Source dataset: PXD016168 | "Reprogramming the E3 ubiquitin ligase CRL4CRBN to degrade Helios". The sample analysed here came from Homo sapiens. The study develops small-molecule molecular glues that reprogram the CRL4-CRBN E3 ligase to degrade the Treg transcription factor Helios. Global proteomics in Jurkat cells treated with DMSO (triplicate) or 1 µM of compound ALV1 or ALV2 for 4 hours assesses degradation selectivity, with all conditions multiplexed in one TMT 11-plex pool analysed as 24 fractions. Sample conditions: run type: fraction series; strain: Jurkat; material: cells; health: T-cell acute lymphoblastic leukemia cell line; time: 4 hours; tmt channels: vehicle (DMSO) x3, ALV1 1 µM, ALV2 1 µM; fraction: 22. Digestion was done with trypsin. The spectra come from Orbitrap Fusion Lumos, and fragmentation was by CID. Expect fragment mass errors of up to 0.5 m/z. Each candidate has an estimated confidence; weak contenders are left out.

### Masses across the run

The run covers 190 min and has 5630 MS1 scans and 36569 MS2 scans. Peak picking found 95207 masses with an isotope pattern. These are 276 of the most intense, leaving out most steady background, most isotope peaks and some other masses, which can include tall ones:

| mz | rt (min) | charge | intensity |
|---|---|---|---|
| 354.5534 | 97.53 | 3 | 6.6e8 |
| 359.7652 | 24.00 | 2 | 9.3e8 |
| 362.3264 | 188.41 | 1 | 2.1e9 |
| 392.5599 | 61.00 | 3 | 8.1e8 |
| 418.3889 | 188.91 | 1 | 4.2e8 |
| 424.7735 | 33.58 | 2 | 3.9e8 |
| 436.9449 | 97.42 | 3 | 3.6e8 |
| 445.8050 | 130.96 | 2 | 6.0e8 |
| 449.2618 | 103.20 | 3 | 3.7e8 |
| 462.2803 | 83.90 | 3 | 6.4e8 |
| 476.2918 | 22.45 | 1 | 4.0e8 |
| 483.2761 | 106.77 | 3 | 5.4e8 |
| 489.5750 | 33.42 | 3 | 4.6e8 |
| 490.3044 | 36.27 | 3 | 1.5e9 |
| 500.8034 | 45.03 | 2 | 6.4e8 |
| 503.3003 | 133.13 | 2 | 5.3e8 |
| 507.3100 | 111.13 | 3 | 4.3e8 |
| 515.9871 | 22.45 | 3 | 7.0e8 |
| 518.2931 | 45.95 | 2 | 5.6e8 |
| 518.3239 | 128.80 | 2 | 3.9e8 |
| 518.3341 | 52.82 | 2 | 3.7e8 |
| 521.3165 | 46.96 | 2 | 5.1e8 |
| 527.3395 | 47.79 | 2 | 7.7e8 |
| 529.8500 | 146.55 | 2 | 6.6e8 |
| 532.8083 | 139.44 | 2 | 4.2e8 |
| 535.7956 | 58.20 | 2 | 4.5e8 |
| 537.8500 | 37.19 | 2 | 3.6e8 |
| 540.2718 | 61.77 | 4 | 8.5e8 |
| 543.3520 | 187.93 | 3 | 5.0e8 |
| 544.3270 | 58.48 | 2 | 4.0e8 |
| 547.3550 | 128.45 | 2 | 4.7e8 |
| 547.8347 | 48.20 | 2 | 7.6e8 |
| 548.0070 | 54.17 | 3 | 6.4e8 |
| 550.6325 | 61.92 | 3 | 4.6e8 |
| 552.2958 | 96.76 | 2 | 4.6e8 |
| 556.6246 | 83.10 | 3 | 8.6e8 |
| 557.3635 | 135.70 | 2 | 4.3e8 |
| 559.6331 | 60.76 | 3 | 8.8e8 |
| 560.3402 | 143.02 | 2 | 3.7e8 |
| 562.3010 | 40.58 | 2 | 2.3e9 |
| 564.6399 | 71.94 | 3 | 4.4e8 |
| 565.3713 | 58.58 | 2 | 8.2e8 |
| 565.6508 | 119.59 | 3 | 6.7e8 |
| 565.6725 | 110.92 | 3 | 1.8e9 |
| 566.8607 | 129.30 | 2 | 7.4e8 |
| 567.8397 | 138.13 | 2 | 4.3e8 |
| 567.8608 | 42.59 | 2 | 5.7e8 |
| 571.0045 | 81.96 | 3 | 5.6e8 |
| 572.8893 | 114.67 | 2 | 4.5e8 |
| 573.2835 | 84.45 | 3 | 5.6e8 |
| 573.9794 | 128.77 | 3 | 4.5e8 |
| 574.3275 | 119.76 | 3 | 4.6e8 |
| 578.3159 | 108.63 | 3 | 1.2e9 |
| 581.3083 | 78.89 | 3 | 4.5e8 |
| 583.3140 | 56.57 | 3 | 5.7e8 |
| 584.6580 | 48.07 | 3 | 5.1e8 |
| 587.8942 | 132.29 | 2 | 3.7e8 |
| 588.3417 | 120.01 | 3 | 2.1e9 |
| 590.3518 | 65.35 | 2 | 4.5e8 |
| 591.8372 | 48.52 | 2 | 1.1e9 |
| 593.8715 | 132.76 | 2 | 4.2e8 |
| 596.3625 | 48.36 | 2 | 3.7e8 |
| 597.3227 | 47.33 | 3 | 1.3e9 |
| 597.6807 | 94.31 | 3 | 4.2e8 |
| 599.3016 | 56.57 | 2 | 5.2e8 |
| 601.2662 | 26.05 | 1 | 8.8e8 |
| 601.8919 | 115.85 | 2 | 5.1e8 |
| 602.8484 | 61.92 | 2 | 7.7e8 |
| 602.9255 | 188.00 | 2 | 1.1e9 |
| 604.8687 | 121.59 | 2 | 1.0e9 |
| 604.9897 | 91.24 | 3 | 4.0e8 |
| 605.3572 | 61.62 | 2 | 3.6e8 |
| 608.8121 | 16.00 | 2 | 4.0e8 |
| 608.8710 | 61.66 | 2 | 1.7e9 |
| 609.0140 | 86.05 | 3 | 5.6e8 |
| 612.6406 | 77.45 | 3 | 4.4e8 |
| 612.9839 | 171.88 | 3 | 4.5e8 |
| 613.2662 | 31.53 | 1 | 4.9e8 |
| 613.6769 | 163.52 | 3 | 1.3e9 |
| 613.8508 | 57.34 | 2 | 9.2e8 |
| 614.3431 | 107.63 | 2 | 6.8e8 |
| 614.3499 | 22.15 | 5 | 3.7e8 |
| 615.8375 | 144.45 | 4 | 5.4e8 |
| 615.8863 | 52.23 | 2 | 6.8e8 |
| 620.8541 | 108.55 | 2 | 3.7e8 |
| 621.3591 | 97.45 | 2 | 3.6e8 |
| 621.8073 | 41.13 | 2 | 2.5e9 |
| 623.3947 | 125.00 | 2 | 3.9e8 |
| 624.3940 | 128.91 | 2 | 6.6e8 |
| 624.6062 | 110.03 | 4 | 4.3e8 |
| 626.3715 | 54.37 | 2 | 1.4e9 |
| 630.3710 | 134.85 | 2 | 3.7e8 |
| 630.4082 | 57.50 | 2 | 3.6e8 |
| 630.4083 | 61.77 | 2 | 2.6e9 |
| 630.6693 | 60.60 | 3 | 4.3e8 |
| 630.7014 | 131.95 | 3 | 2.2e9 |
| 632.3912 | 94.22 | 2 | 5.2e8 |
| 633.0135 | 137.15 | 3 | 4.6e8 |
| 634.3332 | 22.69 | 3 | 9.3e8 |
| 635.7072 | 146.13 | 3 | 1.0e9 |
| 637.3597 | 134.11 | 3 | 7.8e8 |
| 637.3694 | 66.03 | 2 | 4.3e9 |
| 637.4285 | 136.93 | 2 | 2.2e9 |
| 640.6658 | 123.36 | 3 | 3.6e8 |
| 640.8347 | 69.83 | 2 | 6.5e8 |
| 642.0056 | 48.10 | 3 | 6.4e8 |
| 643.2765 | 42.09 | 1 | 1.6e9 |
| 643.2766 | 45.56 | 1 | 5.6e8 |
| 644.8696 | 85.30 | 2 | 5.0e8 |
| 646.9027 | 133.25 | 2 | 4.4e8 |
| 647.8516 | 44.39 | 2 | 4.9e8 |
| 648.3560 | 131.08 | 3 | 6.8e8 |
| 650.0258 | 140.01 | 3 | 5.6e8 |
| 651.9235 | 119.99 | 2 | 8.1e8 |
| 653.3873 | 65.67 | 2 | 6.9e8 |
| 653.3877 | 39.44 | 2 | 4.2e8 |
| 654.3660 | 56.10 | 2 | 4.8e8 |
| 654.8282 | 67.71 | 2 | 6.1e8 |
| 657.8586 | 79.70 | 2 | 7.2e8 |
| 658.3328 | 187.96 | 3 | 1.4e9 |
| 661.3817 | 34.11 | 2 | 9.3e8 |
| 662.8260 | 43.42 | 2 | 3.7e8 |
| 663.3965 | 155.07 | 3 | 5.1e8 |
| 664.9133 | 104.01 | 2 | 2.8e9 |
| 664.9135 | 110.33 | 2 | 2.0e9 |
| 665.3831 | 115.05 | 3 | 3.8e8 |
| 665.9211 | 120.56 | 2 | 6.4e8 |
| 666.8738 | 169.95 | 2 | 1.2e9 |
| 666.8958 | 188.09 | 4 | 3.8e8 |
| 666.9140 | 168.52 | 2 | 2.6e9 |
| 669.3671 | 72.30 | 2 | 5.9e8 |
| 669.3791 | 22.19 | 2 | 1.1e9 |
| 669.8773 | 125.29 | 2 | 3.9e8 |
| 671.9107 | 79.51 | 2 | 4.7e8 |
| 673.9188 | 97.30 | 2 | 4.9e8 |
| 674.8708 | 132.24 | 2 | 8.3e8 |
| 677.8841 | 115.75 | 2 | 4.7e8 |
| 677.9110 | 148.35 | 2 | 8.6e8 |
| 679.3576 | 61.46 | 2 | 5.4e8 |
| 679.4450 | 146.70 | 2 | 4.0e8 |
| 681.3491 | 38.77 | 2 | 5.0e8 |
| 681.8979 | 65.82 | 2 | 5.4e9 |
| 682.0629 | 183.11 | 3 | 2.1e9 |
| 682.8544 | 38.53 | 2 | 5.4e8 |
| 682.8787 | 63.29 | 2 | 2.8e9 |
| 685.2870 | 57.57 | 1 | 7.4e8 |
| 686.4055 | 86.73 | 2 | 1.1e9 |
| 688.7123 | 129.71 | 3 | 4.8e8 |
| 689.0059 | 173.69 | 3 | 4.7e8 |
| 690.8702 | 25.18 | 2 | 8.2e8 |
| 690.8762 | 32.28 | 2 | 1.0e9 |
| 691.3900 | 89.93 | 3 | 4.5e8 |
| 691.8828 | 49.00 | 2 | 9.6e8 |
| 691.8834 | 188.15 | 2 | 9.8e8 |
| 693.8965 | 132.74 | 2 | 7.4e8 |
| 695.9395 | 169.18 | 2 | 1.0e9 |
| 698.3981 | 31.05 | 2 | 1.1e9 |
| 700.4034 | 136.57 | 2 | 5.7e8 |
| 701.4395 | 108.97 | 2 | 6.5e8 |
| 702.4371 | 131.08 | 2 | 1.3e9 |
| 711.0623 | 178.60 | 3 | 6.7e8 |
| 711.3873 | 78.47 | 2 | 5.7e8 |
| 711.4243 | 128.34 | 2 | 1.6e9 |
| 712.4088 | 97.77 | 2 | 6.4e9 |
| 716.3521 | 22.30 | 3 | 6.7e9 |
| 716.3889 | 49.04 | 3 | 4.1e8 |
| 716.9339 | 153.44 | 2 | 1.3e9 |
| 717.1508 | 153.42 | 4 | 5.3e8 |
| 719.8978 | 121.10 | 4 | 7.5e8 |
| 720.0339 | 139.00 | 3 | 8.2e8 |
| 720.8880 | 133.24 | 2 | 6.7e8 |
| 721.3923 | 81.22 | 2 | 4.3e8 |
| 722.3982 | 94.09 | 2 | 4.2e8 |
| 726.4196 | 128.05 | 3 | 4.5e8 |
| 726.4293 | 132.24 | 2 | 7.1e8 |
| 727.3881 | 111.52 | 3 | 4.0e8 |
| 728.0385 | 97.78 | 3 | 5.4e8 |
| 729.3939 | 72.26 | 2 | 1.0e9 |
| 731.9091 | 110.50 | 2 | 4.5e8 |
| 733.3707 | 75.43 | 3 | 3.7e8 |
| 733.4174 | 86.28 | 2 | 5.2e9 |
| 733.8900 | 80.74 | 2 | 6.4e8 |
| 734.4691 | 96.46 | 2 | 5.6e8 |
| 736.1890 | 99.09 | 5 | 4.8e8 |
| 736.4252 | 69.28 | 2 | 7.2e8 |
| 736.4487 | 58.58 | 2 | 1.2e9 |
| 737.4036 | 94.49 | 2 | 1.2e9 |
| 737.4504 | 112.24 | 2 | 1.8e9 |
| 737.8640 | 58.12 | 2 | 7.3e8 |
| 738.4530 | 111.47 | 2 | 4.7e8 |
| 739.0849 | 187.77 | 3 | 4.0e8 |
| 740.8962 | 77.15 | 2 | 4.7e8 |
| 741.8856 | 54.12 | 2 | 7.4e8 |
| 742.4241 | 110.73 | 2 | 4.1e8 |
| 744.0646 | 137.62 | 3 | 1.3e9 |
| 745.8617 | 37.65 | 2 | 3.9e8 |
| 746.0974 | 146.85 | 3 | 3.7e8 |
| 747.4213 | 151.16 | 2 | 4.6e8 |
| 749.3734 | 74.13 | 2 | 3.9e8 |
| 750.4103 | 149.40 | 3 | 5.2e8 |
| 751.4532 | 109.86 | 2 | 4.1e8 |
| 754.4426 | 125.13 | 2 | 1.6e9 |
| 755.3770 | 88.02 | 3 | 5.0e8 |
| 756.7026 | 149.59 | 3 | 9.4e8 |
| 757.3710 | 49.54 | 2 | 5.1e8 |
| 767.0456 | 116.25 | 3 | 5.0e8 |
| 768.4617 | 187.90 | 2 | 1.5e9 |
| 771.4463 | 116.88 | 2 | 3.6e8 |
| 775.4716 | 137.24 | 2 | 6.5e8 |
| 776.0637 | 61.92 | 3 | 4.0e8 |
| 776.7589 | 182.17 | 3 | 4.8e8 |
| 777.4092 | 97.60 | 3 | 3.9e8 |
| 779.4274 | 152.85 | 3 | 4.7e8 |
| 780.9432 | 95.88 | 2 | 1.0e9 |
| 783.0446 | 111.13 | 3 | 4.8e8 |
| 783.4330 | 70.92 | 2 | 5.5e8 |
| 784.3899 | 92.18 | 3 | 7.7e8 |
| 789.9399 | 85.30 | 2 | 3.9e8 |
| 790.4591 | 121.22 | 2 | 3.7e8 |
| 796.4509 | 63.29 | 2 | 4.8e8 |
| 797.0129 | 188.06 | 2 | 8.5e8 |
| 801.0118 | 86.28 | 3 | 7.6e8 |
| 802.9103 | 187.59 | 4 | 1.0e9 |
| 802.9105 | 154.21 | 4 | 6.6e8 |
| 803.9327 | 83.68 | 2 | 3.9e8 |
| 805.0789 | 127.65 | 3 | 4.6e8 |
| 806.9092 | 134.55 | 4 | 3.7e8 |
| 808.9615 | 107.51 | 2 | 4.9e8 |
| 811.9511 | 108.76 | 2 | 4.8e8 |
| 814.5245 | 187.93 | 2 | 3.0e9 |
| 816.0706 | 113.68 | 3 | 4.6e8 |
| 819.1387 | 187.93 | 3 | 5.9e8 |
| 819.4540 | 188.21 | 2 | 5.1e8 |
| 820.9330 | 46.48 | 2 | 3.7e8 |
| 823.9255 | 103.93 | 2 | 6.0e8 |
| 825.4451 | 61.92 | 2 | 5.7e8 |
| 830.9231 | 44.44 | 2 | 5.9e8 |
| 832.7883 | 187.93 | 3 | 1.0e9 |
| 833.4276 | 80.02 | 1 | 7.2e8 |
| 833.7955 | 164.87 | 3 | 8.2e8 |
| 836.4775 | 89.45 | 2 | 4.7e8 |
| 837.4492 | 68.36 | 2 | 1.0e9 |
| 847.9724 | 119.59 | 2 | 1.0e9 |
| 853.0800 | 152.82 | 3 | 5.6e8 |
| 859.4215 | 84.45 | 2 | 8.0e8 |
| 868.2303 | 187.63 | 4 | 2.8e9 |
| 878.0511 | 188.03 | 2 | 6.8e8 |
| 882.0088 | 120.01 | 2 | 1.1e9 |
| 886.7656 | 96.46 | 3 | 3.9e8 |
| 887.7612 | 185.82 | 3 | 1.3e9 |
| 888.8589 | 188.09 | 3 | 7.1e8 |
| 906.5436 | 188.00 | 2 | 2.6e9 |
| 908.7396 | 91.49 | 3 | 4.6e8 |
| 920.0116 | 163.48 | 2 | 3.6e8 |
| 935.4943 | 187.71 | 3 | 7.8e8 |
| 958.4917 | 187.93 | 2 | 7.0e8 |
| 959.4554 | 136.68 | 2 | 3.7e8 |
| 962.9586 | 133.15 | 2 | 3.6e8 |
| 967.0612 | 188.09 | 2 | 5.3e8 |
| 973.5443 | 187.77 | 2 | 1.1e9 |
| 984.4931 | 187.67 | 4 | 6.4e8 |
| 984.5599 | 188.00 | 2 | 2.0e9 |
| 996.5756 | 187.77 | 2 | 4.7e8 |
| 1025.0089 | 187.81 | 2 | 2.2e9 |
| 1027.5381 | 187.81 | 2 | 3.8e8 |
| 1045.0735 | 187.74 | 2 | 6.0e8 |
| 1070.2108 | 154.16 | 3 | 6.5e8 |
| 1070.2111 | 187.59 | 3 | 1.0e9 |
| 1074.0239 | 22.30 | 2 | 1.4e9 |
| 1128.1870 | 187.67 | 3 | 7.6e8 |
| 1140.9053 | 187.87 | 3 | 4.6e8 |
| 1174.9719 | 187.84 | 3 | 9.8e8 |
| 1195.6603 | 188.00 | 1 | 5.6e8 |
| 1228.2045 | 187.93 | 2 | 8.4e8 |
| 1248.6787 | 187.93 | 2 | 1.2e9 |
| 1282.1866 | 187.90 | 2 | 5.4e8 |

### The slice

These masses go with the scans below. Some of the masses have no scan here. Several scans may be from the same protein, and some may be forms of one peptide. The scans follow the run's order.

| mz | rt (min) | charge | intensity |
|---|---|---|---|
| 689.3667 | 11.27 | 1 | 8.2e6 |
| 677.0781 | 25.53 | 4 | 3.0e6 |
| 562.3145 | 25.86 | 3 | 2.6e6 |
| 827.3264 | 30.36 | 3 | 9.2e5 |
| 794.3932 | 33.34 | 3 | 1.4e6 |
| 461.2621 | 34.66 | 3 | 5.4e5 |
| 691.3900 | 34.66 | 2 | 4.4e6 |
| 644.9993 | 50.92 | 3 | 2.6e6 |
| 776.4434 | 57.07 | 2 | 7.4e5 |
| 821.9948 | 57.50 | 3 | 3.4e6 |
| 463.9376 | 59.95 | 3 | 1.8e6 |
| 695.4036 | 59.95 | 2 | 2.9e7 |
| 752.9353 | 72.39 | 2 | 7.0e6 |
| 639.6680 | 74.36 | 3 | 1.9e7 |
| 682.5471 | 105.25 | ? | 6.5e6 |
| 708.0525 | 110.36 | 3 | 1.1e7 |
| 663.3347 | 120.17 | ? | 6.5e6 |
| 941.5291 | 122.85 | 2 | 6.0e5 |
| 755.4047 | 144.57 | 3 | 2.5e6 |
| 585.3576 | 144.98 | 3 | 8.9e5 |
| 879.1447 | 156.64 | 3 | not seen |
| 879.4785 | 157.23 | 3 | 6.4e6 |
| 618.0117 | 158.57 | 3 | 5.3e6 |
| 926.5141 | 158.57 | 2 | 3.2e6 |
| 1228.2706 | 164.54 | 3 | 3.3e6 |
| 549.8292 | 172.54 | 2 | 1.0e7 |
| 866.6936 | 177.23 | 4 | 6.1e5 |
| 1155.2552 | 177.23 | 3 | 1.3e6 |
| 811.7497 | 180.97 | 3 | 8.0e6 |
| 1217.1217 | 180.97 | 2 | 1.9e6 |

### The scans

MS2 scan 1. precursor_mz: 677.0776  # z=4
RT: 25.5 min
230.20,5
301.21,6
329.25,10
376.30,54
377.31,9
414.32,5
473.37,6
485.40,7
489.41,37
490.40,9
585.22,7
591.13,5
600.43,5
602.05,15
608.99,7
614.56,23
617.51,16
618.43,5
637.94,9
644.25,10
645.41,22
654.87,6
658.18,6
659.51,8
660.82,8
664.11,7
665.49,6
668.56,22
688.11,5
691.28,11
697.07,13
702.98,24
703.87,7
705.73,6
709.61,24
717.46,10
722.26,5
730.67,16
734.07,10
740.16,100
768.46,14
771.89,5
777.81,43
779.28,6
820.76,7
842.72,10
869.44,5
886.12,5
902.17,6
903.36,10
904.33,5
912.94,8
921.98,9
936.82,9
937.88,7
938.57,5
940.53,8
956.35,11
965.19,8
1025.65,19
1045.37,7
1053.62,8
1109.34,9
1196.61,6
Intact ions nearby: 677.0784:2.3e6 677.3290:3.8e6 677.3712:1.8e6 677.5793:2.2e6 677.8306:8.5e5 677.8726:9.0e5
Ion assignments:
  376.30 y1
  489.41 y2
  617.51 y3
  705.73 y10^2+
  820.76 y12^2+
  902.17 y13^2+
  473.37 b2
  903.36 b6
  842.72 b12^2+
  886.12 b13^2+
  965.19 b15^2+
  1109.34 b17^2+
  600.43 y3-NH3
  602.05 y13^3+ or b3
  717.46 b4 or b10^2+
  777.81 b18^3+ or y4
  377.31 y1 isotope
  490.40 y2 isotope
  618.43 y3 isotope
  904.33 b6 isotope
ID: [TMT6plex]-ENEN[Deamidated]GEYTEHLHSASC[Carbamidomethyl]QIK[TMT6plex]
Estimated confidence: fairly confident

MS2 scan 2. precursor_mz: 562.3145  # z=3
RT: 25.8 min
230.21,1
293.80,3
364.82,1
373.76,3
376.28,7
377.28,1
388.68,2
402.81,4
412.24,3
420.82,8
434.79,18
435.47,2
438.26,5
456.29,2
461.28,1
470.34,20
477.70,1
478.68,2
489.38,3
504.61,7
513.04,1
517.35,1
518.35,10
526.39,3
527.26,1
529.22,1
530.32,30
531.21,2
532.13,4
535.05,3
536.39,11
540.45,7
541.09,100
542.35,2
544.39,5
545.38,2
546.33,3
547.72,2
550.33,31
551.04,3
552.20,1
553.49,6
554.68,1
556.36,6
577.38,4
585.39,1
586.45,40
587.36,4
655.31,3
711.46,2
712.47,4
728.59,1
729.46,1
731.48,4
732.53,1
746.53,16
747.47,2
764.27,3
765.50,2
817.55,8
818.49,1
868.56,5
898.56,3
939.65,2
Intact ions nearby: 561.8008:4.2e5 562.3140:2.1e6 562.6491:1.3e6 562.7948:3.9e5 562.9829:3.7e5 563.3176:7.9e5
Ion assignments:
  376.28 y1
  489.38 y2
  586.45 y3
  293.80 y3^2+
  746.53 y4
  373.76 y4^2+
  817.55 y5
  577.38 b3
  731.48 b5
  868.56 b6
  434.79 b6^2+
  470.34 b7^2+
  550.33 b8^2+
  587.36 y3 isotope
  732.53 b5 isotope
  747.47 y4 isotope
  818.49 y5 isotope
ID: [TMT6plex]-M[Oxidation]VTPGHAC[Carbamidomethyl]PIK[TMT6plex]
Estimated confidence: confident

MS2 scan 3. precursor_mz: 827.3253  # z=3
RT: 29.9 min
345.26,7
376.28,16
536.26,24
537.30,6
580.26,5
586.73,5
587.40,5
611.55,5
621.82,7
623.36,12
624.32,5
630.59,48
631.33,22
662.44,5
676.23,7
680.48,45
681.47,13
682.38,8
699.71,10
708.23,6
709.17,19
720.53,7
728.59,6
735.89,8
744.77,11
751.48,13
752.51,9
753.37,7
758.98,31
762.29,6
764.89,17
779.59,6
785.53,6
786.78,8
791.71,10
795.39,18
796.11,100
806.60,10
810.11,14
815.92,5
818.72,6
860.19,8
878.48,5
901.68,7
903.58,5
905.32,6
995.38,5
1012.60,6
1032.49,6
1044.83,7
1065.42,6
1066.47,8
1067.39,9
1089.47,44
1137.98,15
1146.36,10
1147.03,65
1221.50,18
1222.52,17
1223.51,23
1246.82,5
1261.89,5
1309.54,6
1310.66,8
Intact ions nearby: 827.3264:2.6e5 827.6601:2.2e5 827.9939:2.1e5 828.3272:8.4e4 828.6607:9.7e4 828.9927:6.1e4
Ion assignments:
  376.28 y1
  536.26 y2
  623.36 y3
  680.48 y4
  751.48 y5
  1012.60 y7
  630.59 y9^2+
  779.59 y13^2+
  1146.36 y19^2+
  676.23 b5
  1065.42 b9
  1221.50 b11
  785.53 b14^2+
  662.44 y4-H2O
  905.32 b7-H2O
  537.30 y2 isotope
  624.32 y3 isotope
  681.47 y4 isotope
ID: [Acetyl]-M[Oxidation]DPNC[Carbamidomethyl]SC[Carbamidomethyl]AAGVSC[Carbamidomethyl]TC[Carbamidomethyl]AGSC[Carbamidomethyl]K[TMT6plex]
Estimated confidence: confident

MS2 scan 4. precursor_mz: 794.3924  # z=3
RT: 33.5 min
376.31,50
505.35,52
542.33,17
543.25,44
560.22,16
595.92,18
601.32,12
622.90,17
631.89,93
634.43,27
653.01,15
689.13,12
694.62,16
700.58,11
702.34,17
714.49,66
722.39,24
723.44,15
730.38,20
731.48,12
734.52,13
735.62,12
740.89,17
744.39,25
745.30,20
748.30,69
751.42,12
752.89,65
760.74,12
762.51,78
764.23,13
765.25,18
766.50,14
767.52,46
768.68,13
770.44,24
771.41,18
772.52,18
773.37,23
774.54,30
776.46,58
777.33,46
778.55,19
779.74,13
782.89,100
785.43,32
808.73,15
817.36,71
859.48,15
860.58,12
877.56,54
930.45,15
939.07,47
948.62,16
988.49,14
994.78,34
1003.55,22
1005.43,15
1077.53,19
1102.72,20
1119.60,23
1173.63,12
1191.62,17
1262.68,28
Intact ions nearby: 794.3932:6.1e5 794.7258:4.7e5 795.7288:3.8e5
Ion assignments:
  376.31 y1
  505.35 y2
  634.43 y3
  748.30 y4
  877.56 y5
  1005.43 y6
  1119.60 y7
  595.92 y8^2+
  653.01 y9^2+
  601.32 b4
  714.49 b5
  948.62 b7
  1077.53 b8
  1191.62 b9
  1262.68 b10
  631.89 b10^2+
  689.13 b11^2+
  752.89 b12^2+
  817.36 b13^2+
  939.07 b15^2+
  1003.55 b16^2+
  859.48 y5-H2O
  988.49 y6-NH3
  622.90 b10-H2O^2+
  994.78 b16-H2O^2+
  1173.63 b9-H2O or y8-NH3
ID: [TMT6plex]-AVNSLSM[Oxidation]ENANQENEEK[TMT6plex]
Estimated confidence: confident

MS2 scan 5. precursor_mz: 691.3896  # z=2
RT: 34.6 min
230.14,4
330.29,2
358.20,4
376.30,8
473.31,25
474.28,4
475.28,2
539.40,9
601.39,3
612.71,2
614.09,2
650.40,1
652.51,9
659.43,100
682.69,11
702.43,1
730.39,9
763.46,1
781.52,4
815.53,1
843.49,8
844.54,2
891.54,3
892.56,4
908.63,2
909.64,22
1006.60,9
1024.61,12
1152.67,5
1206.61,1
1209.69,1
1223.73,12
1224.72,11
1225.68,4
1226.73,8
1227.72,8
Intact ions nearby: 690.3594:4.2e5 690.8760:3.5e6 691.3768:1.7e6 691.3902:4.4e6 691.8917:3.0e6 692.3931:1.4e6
Ion assignments:
  376.30 y1
  539.40 y2
  652.51 y3
  781.52 y4
  909.64 y5
  1024.61 y6
  358.20 b1
  473.31 b2
  601.39 b3
  730.39 b4
  843.49 b5
  1006.60 b6
  763.46 y4-H2O
  891.54 y5-H2O
  892.56 y5-NH3
  330.29 a1
  682.69 p-H2O^2+
  474.28 b2 isotope
  844.54 b5 isotope
ID: [TMT6plex]-QDQELYK[TMT6plex]
Estimated confidence: confident

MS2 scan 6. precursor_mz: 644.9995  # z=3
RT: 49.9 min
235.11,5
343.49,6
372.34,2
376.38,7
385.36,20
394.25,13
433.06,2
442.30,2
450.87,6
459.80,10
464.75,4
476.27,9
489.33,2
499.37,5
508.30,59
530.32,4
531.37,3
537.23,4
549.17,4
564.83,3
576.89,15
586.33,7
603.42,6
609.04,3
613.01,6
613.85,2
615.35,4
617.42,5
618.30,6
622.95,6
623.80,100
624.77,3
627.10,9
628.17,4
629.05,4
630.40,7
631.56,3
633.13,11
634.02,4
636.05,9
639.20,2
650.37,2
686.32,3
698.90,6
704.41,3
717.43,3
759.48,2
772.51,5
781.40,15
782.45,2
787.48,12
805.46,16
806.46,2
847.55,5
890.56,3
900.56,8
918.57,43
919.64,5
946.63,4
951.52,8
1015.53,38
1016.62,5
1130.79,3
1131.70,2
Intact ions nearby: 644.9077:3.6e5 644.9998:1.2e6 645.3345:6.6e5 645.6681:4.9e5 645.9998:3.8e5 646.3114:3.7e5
Ion assignments:
  537.23 y4
  650.37 y5
  781.40 y6
  1015.53 y8
  564.83 y9^2+
  615.35 y10^2+
  489.33 b3
  603.42 b4
  704.41 b5
  805.46 b6
  918.57 b7
  576.89 b9^2+
  698.90 b11^2+
  772.51 b12^2+
  586.33 b4-NH3
  787.48 b6-H2O
  459.80 y7^2+ or b7^2+
  508.30 y8^2+ or b8^2+
  782.45 y6 isotope
  806.46 b6 isotope
  919.64 b7 isotope
  1016.62 y8 isotope
ID: [TMT6plex]-SATNTTLPHMLM[Oxidation]SQR
Estimated confidence: confident

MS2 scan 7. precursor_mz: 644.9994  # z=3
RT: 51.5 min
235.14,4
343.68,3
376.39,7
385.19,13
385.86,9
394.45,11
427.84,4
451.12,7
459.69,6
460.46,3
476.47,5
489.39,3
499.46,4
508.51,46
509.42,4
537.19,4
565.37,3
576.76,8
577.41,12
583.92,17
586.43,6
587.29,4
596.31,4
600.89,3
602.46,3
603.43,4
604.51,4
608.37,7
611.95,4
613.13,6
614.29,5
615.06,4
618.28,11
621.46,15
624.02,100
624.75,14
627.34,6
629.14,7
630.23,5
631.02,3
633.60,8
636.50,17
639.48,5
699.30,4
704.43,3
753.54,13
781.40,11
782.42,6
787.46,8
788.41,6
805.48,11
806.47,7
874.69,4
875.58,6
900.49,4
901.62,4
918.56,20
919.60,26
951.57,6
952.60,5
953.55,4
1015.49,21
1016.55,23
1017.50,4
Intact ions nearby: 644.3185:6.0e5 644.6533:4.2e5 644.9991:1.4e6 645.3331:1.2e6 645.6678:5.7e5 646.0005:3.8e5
The same precursor as scan 6, but 2 min later. Recurring here: that scan's b3, b4, b5, b6, b9^2+, y4, y6 and y8.
Ion assignments:
  537.19 y4
  781.40 y6
  1015.49 y8
  489.39 b3
  603.43 b4
  704.43 b5
  805.48 b6
  576.76 b9^2+
  787.46 b6-H2O
  633.60 b10-H2O^2+
  508.51 b8^2+ or y8^2+
  918.56 b7 or y7
  782.42 y6 isotope
  806.47 b6 isotope
ID: [TMT6plex]-SATNTTLPHMLM[Oxidation]SQR
Estimated confidence: fairly confident

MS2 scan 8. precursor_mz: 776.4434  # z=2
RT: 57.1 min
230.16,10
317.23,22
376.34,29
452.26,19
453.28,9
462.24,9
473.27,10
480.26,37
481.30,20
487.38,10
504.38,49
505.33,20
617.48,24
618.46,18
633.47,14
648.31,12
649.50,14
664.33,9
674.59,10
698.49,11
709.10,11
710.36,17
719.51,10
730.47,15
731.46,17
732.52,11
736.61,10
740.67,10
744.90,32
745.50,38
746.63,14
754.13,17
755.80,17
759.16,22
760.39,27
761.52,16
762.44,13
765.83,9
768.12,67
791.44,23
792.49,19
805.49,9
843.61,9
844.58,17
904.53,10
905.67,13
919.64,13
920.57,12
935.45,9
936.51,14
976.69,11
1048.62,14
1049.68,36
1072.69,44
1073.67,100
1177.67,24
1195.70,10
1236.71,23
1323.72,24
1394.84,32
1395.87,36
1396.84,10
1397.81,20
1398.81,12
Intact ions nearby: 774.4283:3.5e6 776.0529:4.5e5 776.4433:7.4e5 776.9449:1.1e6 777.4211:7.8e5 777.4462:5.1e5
Ion assignments:
  376.34 y1
  504.38 y2
  633.47 y3
  791.44 y5
  904.53 y6
  1072.69 y8
  317.23 b1
  480.26 b2
  648.31 b4
  919.64 b7
  1048.62 b8
  487.38 y2-NH3
  462.24 b2-H2O
  452.26 a2
  505.33 y2 isotope
ID: [TMT6plex]-SYPALSAEQK[TMT6plex]
Estimated confidence: confident

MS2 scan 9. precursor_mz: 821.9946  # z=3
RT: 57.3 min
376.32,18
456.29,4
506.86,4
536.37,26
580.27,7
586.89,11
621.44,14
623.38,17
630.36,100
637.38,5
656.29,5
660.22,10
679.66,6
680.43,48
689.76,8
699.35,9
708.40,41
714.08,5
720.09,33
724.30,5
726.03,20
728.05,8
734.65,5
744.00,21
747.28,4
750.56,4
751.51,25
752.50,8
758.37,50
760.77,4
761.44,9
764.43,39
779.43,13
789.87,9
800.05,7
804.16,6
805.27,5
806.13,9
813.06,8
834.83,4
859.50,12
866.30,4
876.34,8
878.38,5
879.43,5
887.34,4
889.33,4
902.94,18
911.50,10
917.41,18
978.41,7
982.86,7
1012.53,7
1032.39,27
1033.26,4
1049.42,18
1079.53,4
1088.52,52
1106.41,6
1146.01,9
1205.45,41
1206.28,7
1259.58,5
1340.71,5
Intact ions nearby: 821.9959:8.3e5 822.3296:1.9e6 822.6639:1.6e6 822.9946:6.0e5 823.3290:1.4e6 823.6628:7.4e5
Against scan 3, this peptide measures about 15.99 Da lighter. Recurring here: scan 3's y2, y3, y4, y5, y7, y9^2+, y13^2+ and y19^2+. Shifted by that mass: that scan's b5 to 660.22, b9 to 1049.42, b11 to 1205.45.
Ion assignments:
  376.32 y1
  536.37 y2
  623.38 y3
  680.43 y4
  751.51 y5
  911.50 y6
  456.29 y6^2+
  1012.53 y7
  506.86 y7^2+
  586.89 y8^2+
  1259.58 y9
  630.36 y9^2+
  708.40 y11^2+
  744.00 y12^2+
  779.43 y13^2+
  859.50 y14^2+
  902.94 y15^2+
  982.86 y16^2+
  1088.52 y18^2+
  1146.01 y19^2+
  660.22 b5
  747.28 b6
  978.41 b8
  1049.42 b9
  1106.41 b10
  1205.45 b11
  699.35 y11-H2O^2+
  1079.53 y18-H2O^2+
  889.33 b7-H2O
  1032.39 b9-NH3
  752.50 y5 isotope
  1033.26 b9-NH3 isotope
  1206.28 b11 isotope
ID: [Acetyl]-MDPNC[Carbamidomethyl]SC[Carbamidomethyl]AAGVSC[Carbamidomethyl]TC[Carbamidomethyl]AGSC[Carbamidomethyl]K[TMT6plex]
Estimated confidence: confident

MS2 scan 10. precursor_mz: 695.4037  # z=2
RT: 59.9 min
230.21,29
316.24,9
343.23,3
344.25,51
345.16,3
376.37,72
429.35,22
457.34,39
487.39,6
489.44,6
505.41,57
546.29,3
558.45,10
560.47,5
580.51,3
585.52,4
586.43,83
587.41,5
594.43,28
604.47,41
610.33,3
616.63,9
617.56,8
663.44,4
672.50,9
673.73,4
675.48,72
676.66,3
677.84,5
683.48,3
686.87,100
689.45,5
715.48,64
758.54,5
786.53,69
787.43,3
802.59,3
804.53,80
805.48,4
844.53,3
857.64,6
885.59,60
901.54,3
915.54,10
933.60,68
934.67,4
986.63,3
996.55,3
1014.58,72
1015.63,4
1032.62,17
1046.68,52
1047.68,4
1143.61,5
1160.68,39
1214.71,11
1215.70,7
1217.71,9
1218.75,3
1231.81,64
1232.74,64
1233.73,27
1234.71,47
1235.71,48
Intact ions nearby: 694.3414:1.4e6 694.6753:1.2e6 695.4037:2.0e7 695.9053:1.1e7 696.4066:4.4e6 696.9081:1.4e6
Ion assignments:
  376.37 y1
  505.41 y2
  604.47 y3
  675.48 y4
  804.53 y5
  933.60 y6
  1046.68 y7
  344.25 b1
  457.34 b2
  586.43 b3
  715.48 b4
  786.53 b5
  885.59 b6
  1014.58 b7
  487.39 y2-H2O
  915.54 y6-H2O
  996.55 b7-H2O
  316.24 a1
  429.35 a2
  558.45 a3
  758.54 a5
  857.64 a6
  986.63 a7
  686.87 p-H2O^2+
  676.66 y4 isotope
  805.48 y5 isotope
  934.67 y6 isotope
  1015.63 b7 isotope
  1047.68 y7 isotope
ID: [TMT6plex]-NLEEAVEK[TMT6plex]
Estimated confidence: confident

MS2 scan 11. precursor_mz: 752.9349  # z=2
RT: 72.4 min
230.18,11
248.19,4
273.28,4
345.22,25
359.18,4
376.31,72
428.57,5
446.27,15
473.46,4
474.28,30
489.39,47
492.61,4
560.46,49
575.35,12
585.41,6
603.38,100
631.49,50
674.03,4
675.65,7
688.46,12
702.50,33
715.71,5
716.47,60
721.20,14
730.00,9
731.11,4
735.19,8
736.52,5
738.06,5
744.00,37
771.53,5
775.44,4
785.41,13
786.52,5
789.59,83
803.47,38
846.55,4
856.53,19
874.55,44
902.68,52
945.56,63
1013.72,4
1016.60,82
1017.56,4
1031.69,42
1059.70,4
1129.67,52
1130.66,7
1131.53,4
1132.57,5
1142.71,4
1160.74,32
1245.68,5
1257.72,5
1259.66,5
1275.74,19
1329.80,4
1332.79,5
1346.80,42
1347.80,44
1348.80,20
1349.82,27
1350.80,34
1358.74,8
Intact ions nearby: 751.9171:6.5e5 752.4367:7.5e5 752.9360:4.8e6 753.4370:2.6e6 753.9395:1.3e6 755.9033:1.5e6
Ion assignments:
  376.31 y1
  489.39 y2
  560.46 y3
  631.49 y4
  702.50 y5
  789.59 y6
  902.68 y7
  1031.69 y8
  1160.74 y9
  345.22 b1
  474.28 b2
  603.38 b3
  716.47 b4
  803.47 b5
  874.55 b6
  945.56 b7
  1016.60 b8
  1129.67 b9
  771.53 y6-H2O
  1013.72 y8-H2O
  1142.71 y9-H2O
  585.41 b3-H2O
  785.41 b5-H2O
  856.53 b6-H2O
  446.27 a2
  575.35 a3
  688.46 a4
  775.44 a5
  846.55 a6
  744.00 p-H2O^2+
  786.52 b5-H2O isotope
  1017.56 b8 isotope
  1130.66 b9 isotope
ID: [TMT6plex]-DEEISAAAIK[TMT6plex]
Estimated confidence: confident

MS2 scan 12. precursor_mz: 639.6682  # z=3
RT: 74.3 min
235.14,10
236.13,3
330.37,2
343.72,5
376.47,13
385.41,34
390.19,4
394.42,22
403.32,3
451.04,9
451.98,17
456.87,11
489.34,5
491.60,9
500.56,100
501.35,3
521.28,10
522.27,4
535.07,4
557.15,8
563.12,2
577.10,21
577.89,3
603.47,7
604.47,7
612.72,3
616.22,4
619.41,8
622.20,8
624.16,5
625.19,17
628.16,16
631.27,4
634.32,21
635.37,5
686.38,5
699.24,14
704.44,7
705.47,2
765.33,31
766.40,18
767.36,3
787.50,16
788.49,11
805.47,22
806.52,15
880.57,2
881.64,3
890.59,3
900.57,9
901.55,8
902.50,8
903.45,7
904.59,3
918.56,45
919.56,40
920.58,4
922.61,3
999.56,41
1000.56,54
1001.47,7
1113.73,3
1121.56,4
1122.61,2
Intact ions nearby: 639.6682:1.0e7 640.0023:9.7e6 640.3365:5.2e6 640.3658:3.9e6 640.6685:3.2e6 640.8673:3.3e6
Against scan 7, this peptide measures about 15.99 Da lighter. The peaks in common include that scan's b3, b4, b5, b6 and b9^2+. Moved by the same mass: scan 7's y4 to 521.28, y8 to 999.56.
Ion assignments:
  390.19 y3
  521.28 y4
  634.32 y5
  451.98 y7^2+
  999.56 y8
  500.56 y8^2+
  557.15 y9^2+
  489.34 b3
  603.47 b4
  704.44 b5
  805.47 b6
  918.56 b7
  577.10 b9^2+
  699.24 b11^2+
  686.38 b5-H2O
  787.50 b6-H2O
  900.57 b7-H2O
  765.33 y6 or y13^2+
  522.27 y4 isotope
  635.37 y5 isotope
  705.47 b5 isotope
  806.52 b6 isotope
ID: [TMT6plex]-SATNTTLPHMLMSQR
Estimated confidence: confident

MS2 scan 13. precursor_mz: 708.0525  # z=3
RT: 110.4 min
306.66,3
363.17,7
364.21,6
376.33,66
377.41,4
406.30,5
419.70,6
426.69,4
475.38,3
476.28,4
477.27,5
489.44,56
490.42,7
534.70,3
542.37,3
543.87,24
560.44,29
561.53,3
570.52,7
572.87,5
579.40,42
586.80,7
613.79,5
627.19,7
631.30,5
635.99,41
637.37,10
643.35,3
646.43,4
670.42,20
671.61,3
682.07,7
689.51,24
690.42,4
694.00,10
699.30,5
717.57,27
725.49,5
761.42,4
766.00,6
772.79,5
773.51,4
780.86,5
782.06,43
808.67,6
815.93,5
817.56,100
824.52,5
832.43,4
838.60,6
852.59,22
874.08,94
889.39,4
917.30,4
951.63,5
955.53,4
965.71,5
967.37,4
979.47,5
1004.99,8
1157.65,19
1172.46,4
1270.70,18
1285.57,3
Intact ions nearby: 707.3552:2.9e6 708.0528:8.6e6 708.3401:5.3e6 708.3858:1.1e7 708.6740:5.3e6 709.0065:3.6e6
Ion assignments:
  376.33 y1
  489.44 y2
  560.44 y3
  689.51 y4
  852.59 y5
  965.71 y6
  543.87 b8^2+
  1157.65 b9
  579.40 b9^2+
  1270.70 b10
  635.99 b10^2+
  717.57 b11^2+
  782.06 b12^2+
  817.56 b13^2+
  874.08 b14^2+
  377.41 y1 isotope
  490.42 y2 isotope
  561.53 y3 isotope
  690.42 y4 isotope
ID: [TMT6plex]-AVEEEQNGALYEAIK[TMT6plex]
Estimated confidence: fairly confident

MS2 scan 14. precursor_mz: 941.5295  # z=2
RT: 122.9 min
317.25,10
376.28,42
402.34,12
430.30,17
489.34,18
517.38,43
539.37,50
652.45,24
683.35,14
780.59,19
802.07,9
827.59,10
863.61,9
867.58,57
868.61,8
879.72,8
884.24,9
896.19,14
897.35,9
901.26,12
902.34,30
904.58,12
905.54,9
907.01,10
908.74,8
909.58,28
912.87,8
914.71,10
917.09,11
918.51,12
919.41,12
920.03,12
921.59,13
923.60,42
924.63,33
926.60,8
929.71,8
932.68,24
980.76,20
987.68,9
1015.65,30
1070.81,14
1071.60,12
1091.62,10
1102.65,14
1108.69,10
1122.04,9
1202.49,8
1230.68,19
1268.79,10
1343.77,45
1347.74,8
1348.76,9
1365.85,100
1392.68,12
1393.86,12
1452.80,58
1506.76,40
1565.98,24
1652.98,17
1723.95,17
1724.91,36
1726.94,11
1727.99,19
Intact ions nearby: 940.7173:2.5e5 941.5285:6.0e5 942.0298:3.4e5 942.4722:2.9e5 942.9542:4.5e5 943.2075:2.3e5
Ion assignments:
  376.28 y1
  539.37 y2
  652.45 y3
  780.59 y4
  867.58 y5
  980.76 y6
  1108.69 y7
  1268.79 y8
  1365.85 y9
  683.35 y9^2+
  1452.80 y10
  1565.98 y11
  317.25 b1
  430.30 b2
  517.38 b3
  1015.65 b7
  1102.65 b8
  1230.68 b9
  1343.77 b10
  1506.76 b11
  1347.74 y9-H2O
  1348.76 y9-NH3
  402.34 a2
  489.34 a3
  932.68 p-H2O^2+
  868.61 y5 isotope
ID: [TMT6plex]-SISPC[Carbamidomethyl]QISQIYK[TMT6plex]
Estimated confidence: confident

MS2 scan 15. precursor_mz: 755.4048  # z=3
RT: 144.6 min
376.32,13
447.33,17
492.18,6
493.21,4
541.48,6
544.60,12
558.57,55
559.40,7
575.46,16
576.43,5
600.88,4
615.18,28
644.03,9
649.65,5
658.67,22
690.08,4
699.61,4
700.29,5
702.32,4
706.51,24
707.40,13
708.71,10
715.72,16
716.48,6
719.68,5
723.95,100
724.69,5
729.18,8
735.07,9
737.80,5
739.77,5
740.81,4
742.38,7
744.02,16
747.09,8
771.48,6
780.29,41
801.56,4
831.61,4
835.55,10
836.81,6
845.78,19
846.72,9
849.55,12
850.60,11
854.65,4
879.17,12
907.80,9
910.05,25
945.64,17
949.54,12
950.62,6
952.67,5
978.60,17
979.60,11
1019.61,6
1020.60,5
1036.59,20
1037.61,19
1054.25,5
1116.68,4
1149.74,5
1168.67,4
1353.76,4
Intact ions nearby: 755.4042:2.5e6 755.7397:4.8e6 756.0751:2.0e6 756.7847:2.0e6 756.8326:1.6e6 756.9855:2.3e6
Ion assignments:
  376.32 y1
  447.33 y2
  575.46 y3
  706.51 y4
  835.55 y5
  949.54 y6
  1036.59 y7
  1149.74 y8
  644.03 y9^2+
  708.71 y10^2+
  849.55 b5
  978.60 b6
  558.57 b7^2+
  615.18 b8^2+
  658.67 b9^2+
  715.72 b10^2+
  780.29 b11^2+
  845.78 b12^2+
  952.67 y14-H2O^2+
  831.61 b5-H2O
  576.43 y3 isotope
  707.40 y4 isotope
  979.60 b6 isotope
ID: [TMT6plex]-LYTLEEHLSNEMQAK[TMT6plex]
Estimated confidence: confident

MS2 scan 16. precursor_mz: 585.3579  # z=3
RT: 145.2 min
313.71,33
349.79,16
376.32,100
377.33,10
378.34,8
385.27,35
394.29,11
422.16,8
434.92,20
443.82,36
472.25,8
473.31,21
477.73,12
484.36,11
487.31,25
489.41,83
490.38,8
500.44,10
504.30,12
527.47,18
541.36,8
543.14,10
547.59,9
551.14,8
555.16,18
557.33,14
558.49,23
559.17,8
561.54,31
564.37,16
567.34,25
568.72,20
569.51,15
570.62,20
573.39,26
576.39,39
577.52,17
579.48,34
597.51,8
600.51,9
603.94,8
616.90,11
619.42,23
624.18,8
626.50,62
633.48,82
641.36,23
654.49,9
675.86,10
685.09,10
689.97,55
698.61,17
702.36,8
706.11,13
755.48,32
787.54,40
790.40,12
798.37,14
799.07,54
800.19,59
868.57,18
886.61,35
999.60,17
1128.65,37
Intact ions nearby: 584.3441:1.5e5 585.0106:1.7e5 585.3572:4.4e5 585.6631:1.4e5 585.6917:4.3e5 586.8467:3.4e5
Ion assignments:
  376.32 y1
  489.41 y2
  626.50 y3
  755.48 y4
  868.57 y5
  484.36 y6^2+
  570.62 y8^2+
  787.54 b6
  394.29 b6^2+
  886.61 b7
  443.82 b7^2+
  999.60 b8
  500.44 b8^2+
  1128.65 b9
  633.48 b10^2+
  689.97 b11^2+
  472.25 y2-NH3
  385.27 b6-H2O^2+
  434.92 y5^2+ or b7-H2O^2+
  579.48 p-H2O^3+
  377.33 y1 isotope
  490.38 y2 isotope
ID: [TMT6plex]-TNVATAVLEHIK[TMT6plex]
Estimated confidence: confident

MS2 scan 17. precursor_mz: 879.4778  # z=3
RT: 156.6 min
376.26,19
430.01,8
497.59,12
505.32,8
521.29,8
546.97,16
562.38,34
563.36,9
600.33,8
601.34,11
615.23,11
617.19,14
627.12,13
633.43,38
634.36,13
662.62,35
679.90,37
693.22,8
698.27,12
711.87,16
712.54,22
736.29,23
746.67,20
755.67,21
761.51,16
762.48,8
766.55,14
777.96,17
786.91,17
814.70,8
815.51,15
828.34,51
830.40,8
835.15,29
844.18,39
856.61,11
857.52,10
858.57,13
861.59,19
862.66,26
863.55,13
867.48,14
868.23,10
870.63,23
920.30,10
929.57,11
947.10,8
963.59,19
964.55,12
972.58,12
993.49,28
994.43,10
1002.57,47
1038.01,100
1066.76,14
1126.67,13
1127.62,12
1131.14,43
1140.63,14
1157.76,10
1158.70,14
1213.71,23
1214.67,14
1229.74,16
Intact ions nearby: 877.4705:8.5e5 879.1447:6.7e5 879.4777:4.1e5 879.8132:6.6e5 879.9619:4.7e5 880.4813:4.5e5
Ion assignments:
  376.26 y1
  505.32 y2
  562.38 y3
  633.43 y4
  761.51 y5
  963.59 y7
  1126.67 y8
  1213.71 y9
  497.59 b7^2+
  546.97 b8^2+
  627.12 b9^2+
  662.62 b10^2+
  711.87 b11^2+
  755.67 b12^2+
  1038.01 b17^2+
  563.36 y3 isotope
  634.36 y4 isotope
  762.48 y5 isotope
  964.55 y7 isotope
  1127.62 y8 isotope
  1214.67 y9 isotope
ID: [TMT6plex]-EIGTHILVC[Carbamidomethyl]AVSYTTQAGEK[TMT6plex] via the M+1 peak
Estimated confidence: tentative
Other contenders: [TMT6plex]-EIGTHILVC[Carbamidomethyl]AVSYTTQ[Deamidated]AGEK[TMT6plex] - tentative
Either deamidation, or the instrument picked a heavier isotope.

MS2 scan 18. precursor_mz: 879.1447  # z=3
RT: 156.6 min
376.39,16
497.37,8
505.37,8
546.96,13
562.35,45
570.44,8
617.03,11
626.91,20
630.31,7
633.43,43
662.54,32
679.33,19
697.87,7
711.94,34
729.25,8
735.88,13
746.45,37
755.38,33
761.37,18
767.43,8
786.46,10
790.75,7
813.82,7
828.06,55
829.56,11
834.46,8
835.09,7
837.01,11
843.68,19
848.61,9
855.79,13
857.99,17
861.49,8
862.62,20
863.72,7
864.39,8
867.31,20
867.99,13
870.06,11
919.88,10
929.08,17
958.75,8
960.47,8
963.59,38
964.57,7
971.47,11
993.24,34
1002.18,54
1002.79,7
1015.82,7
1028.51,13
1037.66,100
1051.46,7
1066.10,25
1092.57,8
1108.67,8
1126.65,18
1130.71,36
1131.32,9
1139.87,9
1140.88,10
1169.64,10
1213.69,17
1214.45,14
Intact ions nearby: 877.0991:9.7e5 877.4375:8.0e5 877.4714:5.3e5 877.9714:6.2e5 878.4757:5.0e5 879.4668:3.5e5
Ion assignments:
  376.39 y1
  505.37 y2
  562.35 y3
  633.43 y4
  761.37 y5
  862.62 y6
  963.59 y7
  1126.65 y8
  1213.69 y9
  630.31 b4
  767.43 b5
  497.37 b7^2+
  1092.57 b8
  546.96 b8^2+
  626.91 b9^2+
  662.54 b10^2+
  711.94 b11^2+
  755.38 b12^2+
  837.01 b13^2+
  1002.18 b16^2+
  1037.66 b17^2+
  1066.10 b18^2+
  1130.71 b19^2+
  1108.67 y8-H2O
  746.45 b12-H2O^2+
  828.06 b13-H2O^2+
  929.08 b15-H2O^2+
  993.24 b16-H2O^2+
  863.72 y6 isotope
  964.57 y7 isotope
ID: [TMT6plex]-EIGTHILVC[Carbamidomethyl]AVSYTTQAGEK[TMT6plex]
Estimated confidence: confident

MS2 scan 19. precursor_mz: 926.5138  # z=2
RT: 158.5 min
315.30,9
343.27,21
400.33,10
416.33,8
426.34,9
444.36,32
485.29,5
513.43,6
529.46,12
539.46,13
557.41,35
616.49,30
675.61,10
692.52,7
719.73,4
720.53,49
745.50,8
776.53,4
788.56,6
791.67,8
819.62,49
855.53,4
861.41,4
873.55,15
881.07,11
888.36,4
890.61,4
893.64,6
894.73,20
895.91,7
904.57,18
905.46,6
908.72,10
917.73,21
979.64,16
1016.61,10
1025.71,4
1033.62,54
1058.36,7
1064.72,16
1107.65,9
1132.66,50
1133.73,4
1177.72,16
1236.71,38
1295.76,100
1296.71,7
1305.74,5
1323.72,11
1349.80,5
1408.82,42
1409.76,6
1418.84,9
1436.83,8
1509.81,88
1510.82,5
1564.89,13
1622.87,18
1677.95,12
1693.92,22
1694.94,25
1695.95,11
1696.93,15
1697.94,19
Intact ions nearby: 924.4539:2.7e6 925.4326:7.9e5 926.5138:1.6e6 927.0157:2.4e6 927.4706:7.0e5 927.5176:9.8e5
Ion assignments:
  616.49 y5
  745.50 y6
  873.55 y7
  1033.62 y8
  1132.66 y9
  1295.76 y10
  1408.82 y11
  1509.81 y12
  343.27 b1
  444.36 b2
  557.41 b3
  720.53 b4
  819.62 b5
  979.64 b6
  1107.65 b7
  1236.71 b8
  1323.72 b9
  1436.83 b10
  1564.89 b11
  1677.95 b12
  855.53 y7-H2O
  1016.61 y8-NH3
  426.34 b2-H2O
  539.46 b3-H2O
  1305.74 b9-H2O
  1418.84 b10-H2O
  315.30 a1
  692.52 a4
  791.67 a5
  529.46 y4 or a3
  917.73 p-H2O^2+
  1133.73 y9 isotope
  1296.71 y10 isotope
  1409.76 y11 isotope
  1510.82 y12 isotope
ID: [TMT6plex]-LTIYVC[Carbamidomethyl]QESLQLR
Estimated confidence: confident

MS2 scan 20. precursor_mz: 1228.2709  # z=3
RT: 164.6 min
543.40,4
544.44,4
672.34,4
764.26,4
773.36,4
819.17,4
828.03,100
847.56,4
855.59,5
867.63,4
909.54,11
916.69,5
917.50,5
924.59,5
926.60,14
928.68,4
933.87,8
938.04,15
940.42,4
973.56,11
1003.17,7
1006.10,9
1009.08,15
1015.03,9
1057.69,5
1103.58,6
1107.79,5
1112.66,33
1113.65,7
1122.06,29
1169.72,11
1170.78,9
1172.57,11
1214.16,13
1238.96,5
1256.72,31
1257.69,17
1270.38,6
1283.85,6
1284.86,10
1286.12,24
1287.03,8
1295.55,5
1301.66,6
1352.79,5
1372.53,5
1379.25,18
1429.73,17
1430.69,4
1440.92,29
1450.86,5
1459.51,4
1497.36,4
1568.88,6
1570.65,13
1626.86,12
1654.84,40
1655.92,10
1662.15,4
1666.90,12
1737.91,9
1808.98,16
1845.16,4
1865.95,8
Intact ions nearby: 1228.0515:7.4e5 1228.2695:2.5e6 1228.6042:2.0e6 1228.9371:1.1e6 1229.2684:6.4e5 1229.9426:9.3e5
Ion assignments:
  672.34 y6
  928.68 y8
  1057.69 y9
  1172.57 y10
  1301.66 y11
  1429.73 y13
  1654.84 y16
  828.03 y16^2+
  938.04 y18^2+
  973.56 y19^2+
  1009.08 y20^2+
  1122.06 y22^2+
  1214.16 y24^2+
  1286.12 y26^2+
  1379.25 y27^2+
  543.40 b3
  855.59 b6
  926.60 b7
  1112.66 b8
  1169.72 b9
  1256.72 b10
  1440.92 b12
  1666.90 b14
  1737.91 b15
  1808.98 b16
  1865.95 b17
  1015.03 b18^2+
  1626.86 b30^2+
  924.59 b17-H2O^2+
  1006.10 b18-H2O^2+
  1497.36 b28-H2O^2+
  909.54 y17^2+ or b7-NH3
  1570.65 y31^2+ or b29^2+
  1113.65 b8 isotope
  1170.78 b9 isotope
  1430.69 y13 isotope
  1655.92 y16 isotope
ID: [TMT6plex]-LSLPNTAWGSPSPEAAGYPGAGAEDEQQQLAANR
Estimated confidence: confident

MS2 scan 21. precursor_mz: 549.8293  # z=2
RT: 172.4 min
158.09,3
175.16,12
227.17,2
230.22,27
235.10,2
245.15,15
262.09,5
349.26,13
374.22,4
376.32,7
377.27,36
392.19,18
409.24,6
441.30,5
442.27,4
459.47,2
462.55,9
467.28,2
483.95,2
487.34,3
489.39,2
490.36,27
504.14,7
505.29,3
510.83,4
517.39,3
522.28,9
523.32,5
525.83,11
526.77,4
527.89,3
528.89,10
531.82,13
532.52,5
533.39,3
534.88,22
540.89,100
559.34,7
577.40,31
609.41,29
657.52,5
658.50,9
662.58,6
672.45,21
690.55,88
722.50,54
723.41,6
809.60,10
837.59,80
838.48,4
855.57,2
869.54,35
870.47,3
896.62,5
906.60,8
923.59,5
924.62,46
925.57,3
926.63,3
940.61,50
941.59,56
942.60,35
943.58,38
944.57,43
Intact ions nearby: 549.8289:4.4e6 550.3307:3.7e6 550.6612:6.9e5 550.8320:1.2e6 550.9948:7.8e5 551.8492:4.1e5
Ion assignments:
  175.16 y1
  409.24 y3
  522.28 y4
  609.41 y5
  722.50 y6
  377.27 b1
  490.36 b2
  577.40 b3
  690.55 b4
  837.59 b5
  924.62 b6
  158.09 y1-NH3
  245.15 y2-NH3
  392.19 y3-NH3
  559.34 b3-H2O
  672.45 b4-H2O
  906.60 b6-H2O
  349.26 a1
  809.60 a5
  896.62 a6
  540.89 p-H2O^2+
  723.41 y6 isotope
  838.48 b5 isotope
  925.57 b6 isotope
ID: [TMT6plex]-FISIFSR
Estimated confidence: leaning

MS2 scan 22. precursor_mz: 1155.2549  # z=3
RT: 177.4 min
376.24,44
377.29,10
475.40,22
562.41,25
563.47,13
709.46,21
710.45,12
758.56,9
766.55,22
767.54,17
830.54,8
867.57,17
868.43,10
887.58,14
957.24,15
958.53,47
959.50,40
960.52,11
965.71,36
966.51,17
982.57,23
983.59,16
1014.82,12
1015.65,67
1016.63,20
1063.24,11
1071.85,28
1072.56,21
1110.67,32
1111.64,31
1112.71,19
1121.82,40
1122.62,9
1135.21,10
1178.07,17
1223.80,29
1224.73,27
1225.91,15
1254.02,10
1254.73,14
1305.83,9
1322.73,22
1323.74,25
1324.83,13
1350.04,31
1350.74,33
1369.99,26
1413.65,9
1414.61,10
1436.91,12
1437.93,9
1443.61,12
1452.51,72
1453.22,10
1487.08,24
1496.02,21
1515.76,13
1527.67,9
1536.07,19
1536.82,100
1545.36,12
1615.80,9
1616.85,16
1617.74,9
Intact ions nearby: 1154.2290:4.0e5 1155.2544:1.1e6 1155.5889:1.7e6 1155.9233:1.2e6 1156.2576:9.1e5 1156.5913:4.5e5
Ion assignments:
  376.24 y1
  475.40 y2
  562.41 y3
  709.46 y4
  766.55 y5
  867.57 y6
  982.57 y7
  1110.67 y8
  1223.80 y9
  1322.73 y10
  1254.02 y22^2+
  758.56 b5
  958.53 b7
  1413.65 b12
  1615.80 b14
  965.71 b17^2+
  1071.85 b19^2+
  1350.04 b24^2+
  887.58 b6 or y14-H2O^2+
  377.29 y1 isotope
  710.45 y4 isotope
  868.43 y6 isotope
  983.59 y7 isotope
  1224.73 y9 isotope
ID: [TMT6plex]-ENGLDEAGPGDETTGQEVIVIQDTGFSVK[TMT6plex]
Estimated confidence: confident

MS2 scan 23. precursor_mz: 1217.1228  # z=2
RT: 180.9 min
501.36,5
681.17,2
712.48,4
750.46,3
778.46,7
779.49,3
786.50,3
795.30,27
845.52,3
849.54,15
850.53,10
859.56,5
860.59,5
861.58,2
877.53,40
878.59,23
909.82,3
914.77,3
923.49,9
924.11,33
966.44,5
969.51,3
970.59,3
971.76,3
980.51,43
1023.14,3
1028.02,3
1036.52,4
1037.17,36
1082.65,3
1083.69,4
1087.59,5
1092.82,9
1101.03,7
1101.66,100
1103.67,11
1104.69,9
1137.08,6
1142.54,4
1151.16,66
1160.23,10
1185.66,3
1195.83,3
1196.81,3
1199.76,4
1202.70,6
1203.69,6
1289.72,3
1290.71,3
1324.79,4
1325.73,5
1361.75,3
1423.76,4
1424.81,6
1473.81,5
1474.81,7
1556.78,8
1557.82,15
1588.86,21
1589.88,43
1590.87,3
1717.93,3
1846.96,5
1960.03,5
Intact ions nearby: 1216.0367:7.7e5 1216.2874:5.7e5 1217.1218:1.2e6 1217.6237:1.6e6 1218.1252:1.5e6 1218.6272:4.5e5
Ion assignments:
  845.52 y7
  1556.78 y14
  501.36 b2
  778.46 b4
  877.53 b5
  1103.67 b7
  1202.70 b8
  1289.72 b9
  1473.81 b11
  1588.86 b12
  795.30 b12^2+
  923.49 b14^2+
  859.56 b5-H2O
  1185.66 b8-NH3
  750.46 a4
  849.54 a5
  779.49 b4 isotope
  878.59 b5 isotope
  1104.69 b7 isotope
ID: [TMT6plex]-RDNYVPEVSALDQEIIEVD
Estimated confidence: confident

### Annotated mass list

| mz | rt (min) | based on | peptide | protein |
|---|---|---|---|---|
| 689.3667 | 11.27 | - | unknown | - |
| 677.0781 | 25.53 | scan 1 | [TMT6plex]-ENEN[Deamidated]GEYTEHLHSASC[Carbamidomethyl]QIK[TMT6plex] | TFCP2 |
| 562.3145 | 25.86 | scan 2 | [TMT6plex]-M[Oxidation]VTPGHAC[Carbamidomethyl]PIK[TMT6plex] | ALDOC |
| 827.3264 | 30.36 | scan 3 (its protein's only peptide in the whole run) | [Acetyl]-M[Oxidation]DPNC[Carbamidomethyl]SC[Carbamidomethyl]AAGVSC[Carbamidomethyl]TC[Carbamidomethyl]AGSC[Carbamidomethyl]K[TMT6plex] | MT1F (rests on one peptide) |
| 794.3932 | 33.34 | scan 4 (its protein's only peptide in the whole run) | [TMT6plex]-AVNSLSM[Oxidation]ENANQENEEK[TMT6plex] | BEX1 (rests on one peptide) |
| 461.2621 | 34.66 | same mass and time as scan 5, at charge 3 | [TMT6plex]-QDQELYK[TMT6plex] | MMS22L |
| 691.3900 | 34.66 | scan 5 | [TMT6plex]-QDQELYK[TMT6plex] | MMS22L |
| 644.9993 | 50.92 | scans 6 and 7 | [TMT6plex]-SATNTTLPHMLM[Oxidation]SQR | GATAD2B |
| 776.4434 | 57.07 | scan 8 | [TMT6plex]-SYPALSAEQK[TMT6plex] | ALDOC |
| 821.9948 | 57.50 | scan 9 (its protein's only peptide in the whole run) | [Acetyl]-MDPNC[Carbamidomethyl]SC[Carbamidomethyl]AAGVSC[Carbamidomethyl]TC[Carbamidomethyl]AGSC[Carbamidomethyl]K[TMT6plex] | MT1F (rests on one peptide) |
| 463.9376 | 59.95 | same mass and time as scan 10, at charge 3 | [TMT6plex]-NLEEAVEK[TMT6plex] | MMS22L |
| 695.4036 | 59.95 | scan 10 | [TMT6plex]-NLEEAVEK[TMT6plex] | MMS22L |
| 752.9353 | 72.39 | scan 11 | [TMT6plex]-DEEISAAAIK[TMT6plex] | ROCK2 |
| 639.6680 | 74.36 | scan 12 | [TMT6plex]-SATNTTLPHMLMSQR | GATAD2B |
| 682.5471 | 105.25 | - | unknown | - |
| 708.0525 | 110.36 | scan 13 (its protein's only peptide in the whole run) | [TMT6plex]-AVEEEQNGALYEAIK[TMT6plex] | FBXO9 (rests on one peptide) |
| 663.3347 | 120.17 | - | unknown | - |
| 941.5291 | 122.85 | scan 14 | [TMT6plex]-SISPC[Carbamidomethyl]QISQIYK[TMT6plex] | TFCP2 |
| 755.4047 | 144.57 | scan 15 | [TMT6plex]-LYTLEEHLSNEMQAK[TMT6plex] | ROCK2 |
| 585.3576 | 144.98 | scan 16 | [TMT6plex]-TNVATAVLEHIK[TMT6plex] | SCFD1 |
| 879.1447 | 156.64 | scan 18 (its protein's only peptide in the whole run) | [TMT6plex]-EIGTHILVC[Carbamidomethyl]AVSYTTQAGEK[TMT6plex] | TRAPPC13 (rests on one peptide) |
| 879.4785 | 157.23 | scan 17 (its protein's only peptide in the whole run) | [TMT6plex]-EIGTHILVC[Carbamidomethyl]AVSYTTQAGEK[TMT6plex] via the M+1 peak (uncertain) | TRAPPC13 (rests on one peptide) |
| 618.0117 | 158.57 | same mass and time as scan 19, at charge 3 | [TMT6plex]-LTIYVC[Carbamidomethyl]QESLQLR | TFCP2 |
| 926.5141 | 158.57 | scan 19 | [TMT6plex]-LTIYVC[Carbamidomethyl]QESLQLR | TFCP2 |
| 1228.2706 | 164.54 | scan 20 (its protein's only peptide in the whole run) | [TMT6plex]-LSLPNTAWGSPSPEAAGYPGAGAEDEQQQLAANR | MTSS2 (rests on one peptide) |
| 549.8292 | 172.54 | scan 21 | [TMT6plex]-FISIFSR (uncertain) | - |
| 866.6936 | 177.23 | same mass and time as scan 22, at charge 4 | [TMT6plex]-ENGLDEAGPGDETTGQEVIVIQDTGFSVK[TMT6plex] | CLUH |
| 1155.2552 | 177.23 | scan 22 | [TMT6plex]-ENGLDEAGPGDETTGQEVIVIQDTGFSVK[TMT6plex] | CLUH |
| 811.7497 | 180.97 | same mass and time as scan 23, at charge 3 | [TMT6plex]-RDNYVPEVSALDQEIIEVD | RPS17 |
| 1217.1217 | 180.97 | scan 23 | [TMT6plex]-RDNYVPEVSALDQEIIEVD | RPS17 |

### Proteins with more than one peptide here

- Scans 1, 14 and 19: 3 peptides of Alpha-globin transcription factor CP2 (TFCP2, Q12800). These scans cover residues 218-236, 390-402 and 449-460 of its 502 residues.
- Scans 2 and 8: 2 peptides of Fructose-bisphosphate aldolase C (ALDOC, P09972). These scans cover residues 4-13 and 233-243 of its 364 residues.
- Scans 5 and 10: 2 peptides of Protein MMS22-like (MMS22L, Q6ZRQ5). These scans cover residues 470-476 and 840-847 of its 1243 residues.
- Scans 11 and 15: 2 peptides of Rho-associated protein kinase 2 (ROCK2, O75116). These scans cover residues 449-463 and 1008-1017 of its 1388 residues.